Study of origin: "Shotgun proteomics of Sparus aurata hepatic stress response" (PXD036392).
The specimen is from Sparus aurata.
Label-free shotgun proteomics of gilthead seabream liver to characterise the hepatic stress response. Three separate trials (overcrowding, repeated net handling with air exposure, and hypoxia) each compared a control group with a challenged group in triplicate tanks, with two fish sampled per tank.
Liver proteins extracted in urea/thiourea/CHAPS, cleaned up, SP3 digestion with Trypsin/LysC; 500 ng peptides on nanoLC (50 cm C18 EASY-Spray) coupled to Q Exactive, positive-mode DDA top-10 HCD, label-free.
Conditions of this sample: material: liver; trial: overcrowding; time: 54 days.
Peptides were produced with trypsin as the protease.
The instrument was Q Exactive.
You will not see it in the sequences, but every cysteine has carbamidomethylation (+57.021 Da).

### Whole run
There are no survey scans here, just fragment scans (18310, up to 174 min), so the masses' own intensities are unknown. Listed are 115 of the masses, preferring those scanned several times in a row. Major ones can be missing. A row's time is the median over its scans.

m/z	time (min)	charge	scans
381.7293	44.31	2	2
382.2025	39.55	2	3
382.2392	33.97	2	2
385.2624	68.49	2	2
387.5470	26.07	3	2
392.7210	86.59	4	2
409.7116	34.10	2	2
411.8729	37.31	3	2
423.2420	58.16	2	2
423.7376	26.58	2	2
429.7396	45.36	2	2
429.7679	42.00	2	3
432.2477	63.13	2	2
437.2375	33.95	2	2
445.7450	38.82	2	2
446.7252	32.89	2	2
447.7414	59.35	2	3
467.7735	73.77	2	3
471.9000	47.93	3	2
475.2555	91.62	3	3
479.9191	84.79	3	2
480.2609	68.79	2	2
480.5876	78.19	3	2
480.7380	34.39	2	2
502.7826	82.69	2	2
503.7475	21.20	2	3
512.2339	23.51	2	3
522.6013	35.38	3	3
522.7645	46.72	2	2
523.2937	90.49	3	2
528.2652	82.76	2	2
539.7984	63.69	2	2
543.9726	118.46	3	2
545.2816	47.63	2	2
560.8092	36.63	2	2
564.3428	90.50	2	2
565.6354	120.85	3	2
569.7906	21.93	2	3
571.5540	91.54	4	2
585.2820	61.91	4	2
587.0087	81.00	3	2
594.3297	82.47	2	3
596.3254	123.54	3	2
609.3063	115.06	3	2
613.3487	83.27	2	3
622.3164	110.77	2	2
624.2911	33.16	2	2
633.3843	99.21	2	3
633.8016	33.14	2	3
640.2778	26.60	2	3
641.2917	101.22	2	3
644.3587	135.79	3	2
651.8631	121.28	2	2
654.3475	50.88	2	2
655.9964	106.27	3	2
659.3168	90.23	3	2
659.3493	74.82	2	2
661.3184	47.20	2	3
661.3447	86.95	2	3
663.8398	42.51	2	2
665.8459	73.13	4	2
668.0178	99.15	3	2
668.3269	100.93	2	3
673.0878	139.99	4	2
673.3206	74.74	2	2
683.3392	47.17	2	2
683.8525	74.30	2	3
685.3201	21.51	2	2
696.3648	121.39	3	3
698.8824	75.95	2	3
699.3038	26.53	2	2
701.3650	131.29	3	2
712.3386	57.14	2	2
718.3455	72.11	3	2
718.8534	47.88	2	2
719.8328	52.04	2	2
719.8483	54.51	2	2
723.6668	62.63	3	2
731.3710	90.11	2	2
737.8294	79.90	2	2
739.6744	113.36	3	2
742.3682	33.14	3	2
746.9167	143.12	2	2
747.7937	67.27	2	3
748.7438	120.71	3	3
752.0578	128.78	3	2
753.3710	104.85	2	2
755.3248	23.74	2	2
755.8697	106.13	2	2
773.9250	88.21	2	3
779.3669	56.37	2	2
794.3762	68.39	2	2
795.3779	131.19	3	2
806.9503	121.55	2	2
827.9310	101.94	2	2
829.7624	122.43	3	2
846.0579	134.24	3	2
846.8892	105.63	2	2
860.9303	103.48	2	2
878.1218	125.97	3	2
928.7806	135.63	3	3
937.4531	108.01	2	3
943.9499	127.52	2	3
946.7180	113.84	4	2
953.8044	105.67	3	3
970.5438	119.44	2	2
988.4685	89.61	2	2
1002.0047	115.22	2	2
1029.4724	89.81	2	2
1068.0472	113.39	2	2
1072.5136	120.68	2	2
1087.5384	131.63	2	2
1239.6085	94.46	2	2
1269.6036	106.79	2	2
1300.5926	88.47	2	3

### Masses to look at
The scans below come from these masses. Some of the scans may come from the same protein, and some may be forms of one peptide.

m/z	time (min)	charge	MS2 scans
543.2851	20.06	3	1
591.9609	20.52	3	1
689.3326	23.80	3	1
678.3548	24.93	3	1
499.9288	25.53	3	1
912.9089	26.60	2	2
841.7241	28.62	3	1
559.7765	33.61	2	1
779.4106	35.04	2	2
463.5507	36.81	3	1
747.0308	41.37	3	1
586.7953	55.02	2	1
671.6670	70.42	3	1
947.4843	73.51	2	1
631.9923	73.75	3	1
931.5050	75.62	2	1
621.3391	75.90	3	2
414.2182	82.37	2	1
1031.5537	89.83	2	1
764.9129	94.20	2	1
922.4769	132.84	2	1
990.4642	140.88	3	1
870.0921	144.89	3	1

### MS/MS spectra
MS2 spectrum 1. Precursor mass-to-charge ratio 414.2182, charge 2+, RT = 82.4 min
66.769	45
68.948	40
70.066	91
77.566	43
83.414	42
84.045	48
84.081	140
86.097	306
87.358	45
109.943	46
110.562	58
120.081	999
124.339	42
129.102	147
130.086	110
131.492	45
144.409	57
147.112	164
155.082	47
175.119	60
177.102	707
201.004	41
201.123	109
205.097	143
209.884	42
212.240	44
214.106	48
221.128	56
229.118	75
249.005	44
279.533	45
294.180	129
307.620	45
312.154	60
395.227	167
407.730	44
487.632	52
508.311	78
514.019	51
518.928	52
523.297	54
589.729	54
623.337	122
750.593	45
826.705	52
Explained peaks: y1 at 147.112; y2 at 294.180; y3 at 395.227; y4 at 508.311; y5 at 623.337; b2 at 205.097; y1-18 at 129.102; y1-17 at 130.086; a2 at 177.102; internal DI-28 at 201.123; internal DI at 229.118; Imm-K-17 at 84.081; Imm-L/I at 86.097; Imm-F at 120.081
Likeliest peptide: GFDITFK, 0.99

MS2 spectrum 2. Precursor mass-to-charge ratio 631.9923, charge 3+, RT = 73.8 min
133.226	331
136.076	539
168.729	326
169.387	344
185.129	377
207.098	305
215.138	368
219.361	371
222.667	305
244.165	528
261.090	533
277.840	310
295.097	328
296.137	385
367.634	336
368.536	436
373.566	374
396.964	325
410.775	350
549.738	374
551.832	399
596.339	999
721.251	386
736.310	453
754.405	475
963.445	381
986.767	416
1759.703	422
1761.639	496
Explained peaks: y2 at 244.165; y6 at 596.339; y8 at 754.405; b2 at 185.129
Likeliest peptide: IAMEPSPALTEASPAPSPK, 0.60; other, 0.40

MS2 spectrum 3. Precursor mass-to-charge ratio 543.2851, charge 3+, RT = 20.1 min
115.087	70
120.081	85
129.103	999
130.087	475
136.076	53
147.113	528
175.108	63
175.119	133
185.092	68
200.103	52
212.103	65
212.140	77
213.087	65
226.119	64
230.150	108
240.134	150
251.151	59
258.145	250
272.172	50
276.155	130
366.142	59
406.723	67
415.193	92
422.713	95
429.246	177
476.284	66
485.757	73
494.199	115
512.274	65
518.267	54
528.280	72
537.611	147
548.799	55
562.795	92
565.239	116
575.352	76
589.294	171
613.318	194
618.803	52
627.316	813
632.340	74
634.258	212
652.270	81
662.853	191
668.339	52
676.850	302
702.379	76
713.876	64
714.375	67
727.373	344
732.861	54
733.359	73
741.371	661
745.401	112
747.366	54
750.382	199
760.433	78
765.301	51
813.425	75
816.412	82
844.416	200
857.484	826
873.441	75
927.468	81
Explained peaks: y1 at 147.113; y2 at 276.155; y7 at 816.412; b3 at 415.193; b4 at 528.280; b6^2+ at 406.723; b8^2+ at 512.274; b9^2+ at 562.795; b10^2+ at 627.316; b11^2+ at 676.850; b12^2+ at 741.371; y1-18 at 129.103; y1-17 at 130.087; y2-18 at 258.145; y11-18^2+ at 662.853; y12-18^2+ at 727.373; b10-17^2+ at 618.803; b11-17^2+ at 668.339; b12-17^2+ at 732.861; prec-17^3+ at 537.611; internal PN at 212.103; b12-17^2+ isotope at 733.359
Likeliest peptide: REEIQRPNTEVEK, 0.99

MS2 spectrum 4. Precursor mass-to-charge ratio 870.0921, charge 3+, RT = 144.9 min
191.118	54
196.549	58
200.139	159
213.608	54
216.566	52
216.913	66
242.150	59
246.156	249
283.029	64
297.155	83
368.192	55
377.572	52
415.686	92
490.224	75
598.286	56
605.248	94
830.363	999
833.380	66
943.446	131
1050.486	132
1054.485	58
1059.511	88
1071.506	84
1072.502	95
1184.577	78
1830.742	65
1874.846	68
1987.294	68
Explained peaks: y2 at 246.156; y4 at 490.224; y5 at 605.248; y7 at 830.363; y7^2+ at 415.686; y8 at 943.446; y9 at 1071.506; y10 at 1184.577; b10 at 1059.511; y9-17 at 1054.485; a2 at 200.139; internal IQ at 242.150; internal PAQ at 297.155; internal PAQA at 368.192; internal PAQATE at 598.286; y9 isotope at 1072.502
Likeliest peptide: NLPAQATEYAFAFIQIPQDEDAR, 0.90

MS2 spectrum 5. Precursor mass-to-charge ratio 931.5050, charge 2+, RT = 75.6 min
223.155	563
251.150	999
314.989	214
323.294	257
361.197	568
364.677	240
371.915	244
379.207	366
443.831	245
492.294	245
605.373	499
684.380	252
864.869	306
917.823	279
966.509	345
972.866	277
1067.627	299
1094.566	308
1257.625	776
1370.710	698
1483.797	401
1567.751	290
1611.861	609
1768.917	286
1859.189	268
Explained peaks: y8 at 966.509; y9 at 1094.566; y10 at 1257.625; y11 at 1370.710; y12 at 1483.797; y13 at 1611.861; b2 at 251.150; b3 at 379.207; b4 at 492.294; b5 at 605.373; b3-18 at 361.197; a2 at 223.155
Likeliest peptide: HLQIIYQINQAHLDR, 0.90

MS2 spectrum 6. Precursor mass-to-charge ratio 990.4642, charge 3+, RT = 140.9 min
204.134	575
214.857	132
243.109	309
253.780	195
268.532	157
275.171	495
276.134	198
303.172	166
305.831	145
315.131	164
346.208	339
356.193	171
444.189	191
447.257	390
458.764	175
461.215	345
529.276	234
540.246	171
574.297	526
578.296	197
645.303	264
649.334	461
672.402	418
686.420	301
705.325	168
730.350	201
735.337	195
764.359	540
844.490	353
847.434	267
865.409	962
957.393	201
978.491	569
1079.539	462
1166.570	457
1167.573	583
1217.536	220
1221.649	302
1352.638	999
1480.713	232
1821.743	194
Explained peaks: y2 at 204.134; y3 at 275.171; y4 at 346.208; y5 at 447.257; y6 at 578.296; y7 at 649.334; y8 at 764.359; y9 at 865.409; y10 at 978.491; y11 at 1079.539; y12 at 1166.570; y14 at 1352.638; b4 at 461.215; b5 at 574.297; b8 at 847.434; b4-17 at 444.189; b7-18 at 730.350; internal QN at 243.109; internal FQ at 276.134; internal QGE at 315.131; internal QNL at 356.193; y12 isotope at 1167.573
Likeliest peptide: AFQNLSSVFTSSGYQGESTLTDAMTAAGK, 0.99

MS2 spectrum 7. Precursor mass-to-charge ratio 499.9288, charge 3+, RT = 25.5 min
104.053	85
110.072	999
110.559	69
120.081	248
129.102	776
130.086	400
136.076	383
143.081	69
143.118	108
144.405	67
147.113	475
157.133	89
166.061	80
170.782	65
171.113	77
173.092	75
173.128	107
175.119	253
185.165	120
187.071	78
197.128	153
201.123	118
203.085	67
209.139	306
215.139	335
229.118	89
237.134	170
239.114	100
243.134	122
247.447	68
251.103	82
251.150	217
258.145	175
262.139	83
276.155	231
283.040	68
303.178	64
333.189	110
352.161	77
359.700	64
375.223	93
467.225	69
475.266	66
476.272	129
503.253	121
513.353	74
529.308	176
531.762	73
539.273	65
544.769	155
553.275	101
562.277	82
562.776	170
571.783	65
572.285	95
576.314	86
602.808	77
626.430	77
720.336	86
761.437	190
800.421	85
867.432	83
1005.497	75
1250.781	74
Explained peaks: y1 at 147.113; y2 at 276.155; y3 at 375.223; y4 at 476.272; y8 at 1005.497; y8^2+ at 503.253; y9^2+ at 571.783; b2 at 243.134; b9^2+ at 562.277; y1-18 at 129.102; y1-17 at 130.086; y2-18 at 258.145; y9-18^2+ at 562.776; b4-18 at 475.266; b5-18 at 576.314; b7-18 at 867.432; b9-18^2+ at 553.275; b10-18^2+ at 602.808; a2 at 215.139; internal TV-28 at 173.128; internal TV at 201.123; internal VE at 229.118; internal HT at 239.114; internal LH at 251.150; internal HTVE at 467.225; Imm-H at 110.072; Imm-Y at 136.076
Likeliest peptide: ELLHTQYHTVEK, 0.99

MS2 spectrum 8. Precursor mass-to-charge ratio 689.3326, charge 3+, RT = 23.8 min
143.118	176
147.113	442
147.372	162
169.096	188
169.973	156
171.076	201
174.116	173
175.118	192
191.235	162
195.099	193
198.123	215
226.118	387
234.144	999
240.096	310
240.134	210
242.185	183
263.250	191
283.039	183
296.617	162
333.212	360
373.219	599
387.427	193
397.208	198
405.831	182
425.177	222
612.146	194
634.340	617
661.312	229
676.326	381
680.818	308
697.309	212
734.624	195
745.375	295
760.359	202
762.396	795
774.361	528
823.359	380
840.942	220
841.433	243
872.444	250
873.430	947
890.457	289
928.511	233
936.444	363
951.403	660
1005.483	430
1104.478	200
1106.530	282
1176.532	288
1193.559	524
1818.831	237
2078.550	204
Explained peaks: y1 at 147.113; y2 at 234.144; y3 at 333.212; y6 at 634.340; y7 at 762.396; y8 at 890.457; y9 at 1005.483; y10 at 1106.530; y11 at 1193.559; b2 at 242.185; b7 at 774.361; b8 at 873.430; b11 at 1176.532; y7-17 at 745.375; y8-18 at 872.444
Likeliest peptide: IKEDSNSVSTDQQDSVVSK, 0.99

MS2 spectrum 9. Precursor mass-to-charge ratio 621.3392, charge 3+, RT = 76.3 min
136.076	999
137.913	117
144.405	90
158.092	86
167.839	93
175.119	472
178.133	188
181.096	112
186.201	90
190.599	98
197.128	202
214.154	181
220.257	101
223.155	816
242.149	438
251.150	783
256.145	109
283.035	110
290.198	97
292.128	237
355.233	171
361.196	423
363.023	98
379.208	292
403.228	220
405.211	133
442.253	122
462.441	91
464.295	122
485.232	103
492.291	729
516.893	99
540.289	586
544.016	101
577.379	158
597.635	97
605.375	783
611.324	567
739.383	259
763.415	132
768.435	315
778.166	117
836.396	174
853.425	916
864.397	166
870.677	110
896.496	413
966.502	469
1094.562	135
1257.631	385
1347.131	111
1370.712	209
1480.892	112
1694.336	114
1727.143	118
The same neutral mass as scan 5, in a different charge state. The peaks in common include that scan's b2, b3, b4, b5, y8, y9, y10 and y11.
Explained peaks: y1 at 175.119; y3 at 403.228; y4 at 540.289; y5 at 611.324; y6 at 739.383; y7 at 853.425; y8 at 966.502; y9 at 1094.562; y10 at 1257.631; y11 at 1370.712; b2 at 251.150; b3 at 379.208; b4 at 492.291; b5 at 605.375; b6 at 768.435; b7 at 896.496; y1-17 at 158.092; y7-17 at 836.396; b3-18 at 361.196; a2 at 223.155; a4 at 464.295; a5 at 577.379; internal LQ-28 at 214.154; internal LQ at 242.149; internal YQ at 292.128; internal LQI at 355.233; internal IYQ at 405.211; Imm-Y at 136.076
Likeliest peptide: HLQIIYQINQAHLDR, 0.99

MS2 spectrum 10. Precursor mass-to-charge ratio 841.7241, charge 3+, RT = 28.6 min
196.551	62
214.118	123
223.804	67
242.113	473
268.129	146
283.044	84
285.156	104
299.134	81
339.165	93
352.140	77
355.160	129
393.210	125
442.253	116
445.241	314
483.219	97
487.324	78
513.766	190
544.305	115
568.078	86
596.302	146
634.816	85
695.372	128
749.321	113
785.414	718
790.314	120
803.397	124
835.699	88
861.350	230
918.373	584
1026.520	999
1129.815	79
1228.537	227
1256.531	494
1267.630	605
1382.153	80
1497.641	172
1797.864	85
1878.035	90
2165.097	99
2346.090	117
Explained peaks: y5 at 445.241; y6 at 544.305; y9 at 785.414; y9^2+ at 393.210; y12 at 1026.520; y12^2+ at 513.766; y15 at 1267.630; y19^2+ at 803.397; b8 at 790.314; b9 at 861.350; b10 at 918.373; b14 at 1256.531; b17 at 1497.641; b17^2+ at 749.321; y5-18^2+ at 214.118; a14 at 1228.537; internal P(ox)GA at 242.113; internal GPP(ox) at 268.129; internal GAVG at 285.156; internal GAP(ox)G at 299.134; internal AGPP(ox) at 339.165; internal P(ox)GAP(ox) at 355.160; internal P(ox)GAP(ox)GA at 483.219
Likeliest peptide: GDRGESGMAGPP(ox)GAP(ox)GAP(ox)GAP(ox)GAVGPSGK, 0.35; other, 0.65

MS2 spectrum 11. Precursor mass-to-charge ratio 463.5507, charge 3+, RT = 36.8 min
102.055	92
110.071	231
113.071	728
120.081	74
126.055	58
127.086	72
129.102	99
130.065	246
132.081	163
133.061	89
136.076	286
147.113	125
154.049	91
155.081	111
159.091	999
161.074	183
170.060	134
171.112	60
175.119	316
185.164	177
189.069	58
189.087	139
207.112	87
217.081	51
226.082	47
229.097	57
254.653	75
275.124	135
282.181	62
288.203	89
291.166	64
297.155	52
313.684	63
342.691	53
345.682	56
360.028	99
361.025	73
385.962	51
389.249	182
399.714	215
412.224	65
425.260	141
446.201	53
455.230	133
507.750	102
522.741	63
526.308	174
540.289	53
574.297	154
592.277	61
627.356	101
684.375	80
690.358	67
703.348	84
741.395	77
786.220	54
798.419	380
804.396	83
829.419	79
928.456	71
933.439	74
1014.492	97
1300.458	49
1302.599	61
Explained peaks: y1 at 175.119; y2 at 288.203; y3 at 389.249; y4 at 526.308; y5 at 627.356; y6 at 684.375; y6^2+ at 342.691; y7 at 741.395; y8 at 798.419; y8^2+ at 399.714; y10 at 1014.492; y10^2+ at 507.750; b2 at 189.069; y4-18^2+ at 254.653; y9-18^2+ at 455.230; y11-17^2+ at 592.277; a2 at 161.074; internal SE-28 at 189.087; internal SE at 217.081; Imm-E at 102.055; Imm-H at 110.071; Imm-W at 159.091
Likeliest peptide: GMWSEGGGTHTIR, 0.99

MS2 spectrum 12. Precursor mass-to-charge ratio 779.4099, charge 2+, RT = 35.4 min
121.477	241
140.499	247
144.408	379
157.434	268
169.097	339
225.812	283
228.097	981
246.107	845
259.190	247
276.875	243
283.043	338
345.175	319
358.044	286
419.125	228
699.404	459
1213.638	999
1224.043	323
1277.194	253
Explained peaks: y7 at 699.404; y13 at 1213.638; b3 at 246.107; b4 at 345.175; b3-18 at 228.097; internal PA at 169.097
Likeliest peptide: SSAVPASTSAPVSAPTK, 0.60; other, 0.40

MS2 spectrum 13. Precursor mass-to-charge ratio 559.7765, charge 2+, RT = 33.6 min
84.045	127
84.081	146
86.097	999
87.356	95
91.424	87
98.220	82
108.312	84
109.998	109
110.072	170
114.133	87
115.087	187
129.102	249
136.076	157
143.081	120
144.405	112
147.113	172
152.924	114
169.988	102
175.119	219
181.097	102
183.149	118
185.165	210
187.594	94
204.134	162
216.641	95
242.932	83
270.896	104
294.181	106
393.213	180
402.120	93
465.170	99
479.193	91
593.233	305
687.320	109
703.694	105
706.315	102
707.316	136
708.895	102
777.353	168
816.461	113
Explained peaks: no assignments
Likeliest peptide: unassigned

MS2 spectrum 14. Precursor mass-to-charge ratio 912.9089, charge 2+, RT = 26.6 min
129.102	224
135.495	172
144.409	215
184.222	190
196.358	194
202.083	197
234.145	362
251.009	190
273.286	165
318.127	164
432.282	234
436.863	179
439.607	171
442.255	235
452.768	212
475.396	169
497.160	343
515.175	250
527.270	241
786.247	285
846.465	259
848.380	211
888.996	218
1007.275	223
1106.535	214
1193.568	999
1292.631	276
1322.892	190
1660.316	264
Against scan 8, this peptide measures about 241.17 Da lighter. Shared peaks include that scan's y2, y10 and y11.
Explained peaks: y2 at 234.145; y4 at 432.282; y10 at 1106.535; y11 at 1193.568; y12 at 1292.631; y16^2+ at 848.380; y1-18 at 129.102; b5-18 at 515.175
Likeliest peptide: EDSNSVSTDQQDSVVSK, 0.90

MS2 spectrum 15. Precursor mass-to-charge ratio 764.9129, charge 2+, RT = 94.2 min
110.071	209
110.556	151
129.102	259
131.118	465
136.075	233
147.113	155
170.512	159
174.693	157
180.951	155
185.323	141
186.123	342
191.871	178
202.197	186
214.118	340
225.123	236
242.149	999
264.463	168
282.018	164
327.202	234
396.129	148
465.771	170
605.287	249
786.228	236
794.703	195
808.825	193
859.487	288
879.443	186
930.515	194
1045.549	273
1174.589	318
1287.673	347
Explained peaks: y1 at 147.113; y9 at 859.487; y10 at 930.515; y10^2+ at 465.771; y11 at 1045.549; y12 at 1174.589; y13 at 1287.673; b2 at 242.149; y1-18 at 129.102; b2-17 at 225.123
Likeliest peptide: LQIEDAGDSGGILLK, 0.90

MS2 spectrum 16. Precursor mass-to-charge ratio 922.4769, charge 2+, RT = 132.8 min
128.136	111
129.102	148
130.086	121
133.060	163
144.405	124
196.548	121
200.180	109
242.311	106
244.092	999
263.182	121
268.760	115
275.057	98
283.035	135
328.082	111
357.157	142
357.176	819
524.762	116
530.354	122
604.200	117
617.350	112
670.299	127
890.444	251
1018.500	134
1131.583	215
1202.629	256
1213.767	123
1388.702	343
Explained peaks: y5 at 617.350; y8 at 890.444; y9 at 1018.500; y10 at 1131.583; y11 at 1202.629; y12 at 1388.702; b2 at 244.092; b3 at 357.176; y1-18 at 129.102; y1-17 at 130.086
Likeliest peptide: DQLVWALQTGDLEEVK, 0.99

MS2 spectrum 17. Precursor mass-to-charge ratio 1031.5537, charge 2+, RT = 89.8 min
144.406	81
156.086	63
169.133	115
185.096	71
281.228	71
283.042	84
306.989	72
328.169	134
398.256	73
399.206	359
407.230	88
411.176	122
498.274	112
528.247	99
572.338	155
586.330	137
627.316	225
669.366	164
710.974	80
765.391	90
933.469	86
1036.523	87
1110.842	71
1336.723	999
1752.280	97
Explained peaks: y6 at 572.338; y14 at 1336.723; b6 at 627.316; b4-18 at 407.230; internal PVM at 328.169; internal PVMA at 399.206; internal PVMAV at 498.274
Likeliest peptide: EVPVMAVPPVGSQQAPAVTGK, 0.60; other, 0.40

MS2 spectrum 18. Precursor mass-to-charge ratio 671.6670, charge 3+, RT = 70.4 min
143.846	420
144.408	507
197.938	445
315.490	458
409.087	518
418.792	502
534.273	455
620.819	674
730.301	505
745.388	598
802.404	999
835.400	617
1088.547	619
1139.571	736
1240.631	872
Explained peaks: y6 at 745.388; y7 at 802.404; y10 at 1139.571; y11 at 1240.631; y11^2+ at 620.819
Likeliest peptide: EELSSQVTSLHGALEQER, 0.60; other, 0.40

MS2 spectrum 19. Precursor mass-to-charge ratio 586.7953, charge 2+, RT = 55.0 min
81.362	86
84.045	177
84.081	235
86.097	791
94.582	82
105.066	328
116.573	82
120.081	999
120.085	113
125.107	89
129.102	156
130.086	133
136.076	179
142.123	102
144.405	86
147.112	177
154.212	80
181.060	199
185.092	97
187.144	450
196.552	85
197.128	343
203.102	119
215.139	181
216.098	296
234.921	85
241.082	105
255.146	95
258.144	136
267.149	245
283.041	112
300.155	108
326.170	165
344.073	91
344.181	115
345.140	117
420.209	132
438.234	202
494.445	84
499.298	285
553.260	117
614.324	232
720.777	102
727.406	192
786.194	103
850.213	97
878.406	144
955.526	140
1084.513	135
Explained peaks: y1 at 147.112; y3 at 438.234; y4 at 553.260; b2 at 215.139; b3 at 344.181; y1-18 at 129.102; y1-17 at 130.086; y2-17 at 258.144; b2-18 at 197.128; b3-18 at 326.170; a2 at 187.144; Imm-E-18 at 84.045; Imm-K-17 at 84.081; Imm-L/I at 86.097; Imm-Y at 136.076
Likeliest peptide: LTELYDYQK, 0.99
Apparently also in the isolation window: SQEVLDINPR (2+, m/z 585.81): b2 at 216.098; b3 at 345.140; y4 at 499.298; y5 at 614.324; y6 at 727.406

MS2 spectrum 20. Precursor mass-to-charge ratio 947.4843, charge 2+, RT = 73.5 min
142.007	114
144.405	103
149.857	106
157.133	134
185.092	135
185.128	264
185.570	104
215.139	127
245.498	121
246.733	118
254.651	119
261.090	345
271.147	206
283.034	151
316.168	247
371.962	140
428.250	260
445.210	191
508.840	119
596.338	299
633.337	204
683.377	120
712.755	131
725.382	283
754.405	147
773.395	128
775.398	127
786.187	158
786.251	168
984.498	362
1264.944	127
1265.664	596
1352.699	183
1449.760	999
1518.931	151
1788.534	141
Explained peaks: y4 at 428.250; y6 at 596.338; y7 at 683.377; y8 at 754.405; y10 at 984.498; y13 at 1265.664; y13^2+ at 633.337; y14 at 1352.699; y15 at 1449.760; y15^2+ at 725.382; b2 at 185.128; b3 at 316.168; b4 at 445.210; a2 at 157.133; internal PS at 185.092; internal LT at 215.139; internal ME at 261.090
Likeliest peptide: IAMEPSPALTEASPAPSPK, 0.99

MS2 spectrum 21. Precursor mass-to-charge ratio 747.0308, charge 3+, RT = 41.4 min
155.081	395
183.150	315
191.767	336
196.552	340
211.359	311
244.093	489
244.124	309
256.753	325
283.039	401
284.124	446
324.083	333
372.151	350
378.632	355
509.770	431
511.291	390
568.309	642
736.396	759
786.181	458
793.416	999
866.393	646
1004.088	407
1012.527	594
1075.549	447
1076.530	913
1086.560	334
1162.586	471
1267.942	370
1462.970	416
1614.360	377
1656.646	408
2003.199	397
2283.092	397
Explained peaks: y5 at 511.291; y6 at 568.309; y8 at 736.396; y9 at 793.416; y11^2+ at 509.770; y12 at 1075.549; y13 at 1162.586; b3 at 244.093; b5 at 372.151
Likeliest peptide: GDAGAP(ox)GPGGPVGASGPQGPAGPP(ox)GPK, 0.15; GDAGAPGP(ox)GGPVGASGPQGPAGPP(ox)GPK, 0.15; other, 0.70

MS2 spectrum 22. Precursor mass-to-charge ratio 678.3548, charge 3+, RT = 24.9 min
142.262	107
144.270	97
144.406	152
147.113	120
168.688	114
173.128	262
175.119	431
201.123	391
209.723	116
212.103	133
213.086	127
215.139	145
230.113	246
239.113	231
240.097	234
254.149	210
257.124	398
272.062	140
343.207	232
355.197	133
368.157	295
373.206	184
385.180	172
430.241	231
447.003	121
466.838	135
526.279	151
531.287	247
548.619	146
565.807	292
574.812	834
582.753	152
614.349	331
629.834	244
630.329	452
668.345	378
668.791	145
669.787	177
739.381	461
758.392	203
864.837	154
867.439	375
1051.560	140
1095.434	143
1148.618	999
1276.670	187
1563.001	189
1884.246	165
Explained peaks: y1 at 175.119; y3 at 343.207; y4 at 430.241; y5 at 531.287; y6 at 668.345; y7 at 739.381; y8 at 867.439; y10 at 1051.560; y10^2+ at 526.279; y11 at 1148.618; y11^2+ at 574.812; y12 at 1276.670; b4 at 373.206; y11-18^2+ at 565.807; y12-18^2+ at 629.834; y12-17^2+ at 630.329; b3-18 at 254.149; b4-18 at 355.197; internal TV-28 at 173.128; internal TV at 201.123; internal TQ-18 at 212.103; internal TQ at 230.113; internal HT at 239.113; internal QQ at 257.124; internal QQQ at 385.180
Likeliest peptide: ATVTQQQQPALQAHTSPAR, 0.99

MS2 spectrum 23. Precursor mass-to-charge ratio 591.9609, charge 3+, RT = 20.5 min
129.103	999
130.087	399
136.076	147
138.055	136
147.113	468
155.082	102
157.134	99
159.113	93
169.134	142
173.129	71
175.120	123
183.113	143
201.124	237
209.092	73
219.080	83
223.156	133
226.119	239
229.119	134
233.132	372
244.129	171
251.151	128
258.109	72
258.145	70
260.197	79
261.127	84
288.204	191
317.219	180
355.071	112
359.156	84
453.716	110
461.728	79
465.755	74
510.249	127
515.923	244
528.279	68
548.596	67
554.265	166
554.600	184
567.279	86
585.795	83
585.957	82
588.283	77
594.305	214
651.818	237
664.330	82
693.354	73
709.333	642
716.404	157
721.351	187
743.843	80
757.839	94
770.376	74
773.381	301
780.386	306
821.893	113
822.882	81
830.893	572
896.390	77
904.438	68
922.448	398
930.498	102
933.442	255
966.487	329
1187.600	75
Explained peaks: y1 at 147.113; y2 at 260.197; y3 at 317.219; y3^2+ at 159.113; y6 at 716.404; y8 at 930.498; y8^2+ at 465.755; y10 at 1187.600; y10^2+ at 594.305; y11^2+ at 651.818; y12^2+ at 709.333; y13^2+ at 773.381; y13^3+ at 515.923; y14^2+ at 830.893; y14^3+ at 554.265; b2 at 229.119; b13^2+ at 757.839; y1-18 at 129.103; y1-17 at 130.087; y10-17^2+ at 585.795; y14-18^2+ at 821.893; a2 at 201.124; prec-18^3+ at 585.957; internal DKD at 359.156; y14^3+ isotope at 554.600
Likeliest peptide: IDKDDQEVDRNEGLK, 0.99

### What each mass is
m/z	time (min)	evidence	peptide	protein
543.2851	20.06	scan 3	REEIQRPNTEVEK	lsp1a
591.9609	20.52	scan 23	IDKDDQEVDRNEGLK	RAB18
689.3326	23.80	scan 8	IKEDSNSVSTDQQDSVVSK	sil1
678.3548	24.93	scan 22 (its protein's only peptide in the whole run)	ATVTQQQQPALQAHTSPAR	FBLIM1 (rests on one peptide)
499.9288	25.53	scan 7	ELLHTQYHTVEK	CIAO3
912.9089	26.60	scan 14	EDSNSVSTDQQDSVVSK	sil1
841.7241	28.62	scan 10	GDRGESGMAGPP(ox)GAP(ox)GAP(ox)GAP(ox)GAVGPSGK (only a guess)	COL1A1, if the peptide is right
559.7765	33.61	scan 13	unknown	-
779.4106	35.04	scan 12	SSAVPASTSAPVSAPTK (uncertain)	RRBP1, if the peptide is right
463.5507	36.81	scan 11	GMWSEGGGTHTIR	SND1
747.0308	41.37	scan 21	GDAGAP(ox)GPGGPVGASGPQGPAGPP(ox)GPK (only a guess)	COL1A1, if the peptide is right
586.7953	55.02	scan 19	LTELYDYQK	Prolyl endopeptidase (A0A671VTG7)
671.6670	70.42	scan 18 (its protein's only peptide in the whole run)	EELSSQVTSLHGALEQER (uncertain)	GKAP1, if the peptide is right (rests on one peptide)
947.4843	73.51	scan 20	IAMEPSPALTEASPAPSPK	RRBP1
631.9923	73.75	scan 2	IAMEPSPALTEASPAPSPK (uncertain)	RRBP1, if the peptide is right
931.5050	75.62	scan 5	HLQIIYQINQAHLDR	PYGL
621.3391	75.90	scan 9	HLQIIYQINQAHLDR	PYGL
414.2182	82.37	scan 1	GFDITFK	DDOST
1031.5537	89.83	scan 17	EVPVMAVPPVGSQQAPAVTGK (uncertain)	RRBP1, if the peptide is right
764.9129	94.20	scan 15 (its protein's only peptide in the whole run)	LQIEDAGDSGGILLK	DSC2 (rests on one peptide)
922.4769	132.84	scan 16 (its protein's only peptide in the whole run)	DQLVWALQTGDLEEVK	MTPN (rests on one peptide)
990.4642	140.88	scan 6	AFQNLSSVFTSSGYQGESTLTDAMTAAGK	SNX9
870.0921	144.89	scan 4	NLPAQATEYAFAFIQIPQDEDAR	SND1

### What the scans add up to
- Scans 4 and 11: 2 peptides of Staphylococcal nuclease domain-containing protein (SND1, A0A671Z3A8). These scans cover residues 162-174 and 789-811 of its 911 residues.
- Scans 8 and 14: 2 peptides of Nucleotide exchange factor SIL1 (sil1, A0A671VB29). These scans cover residues 135-153 of its 456 residues.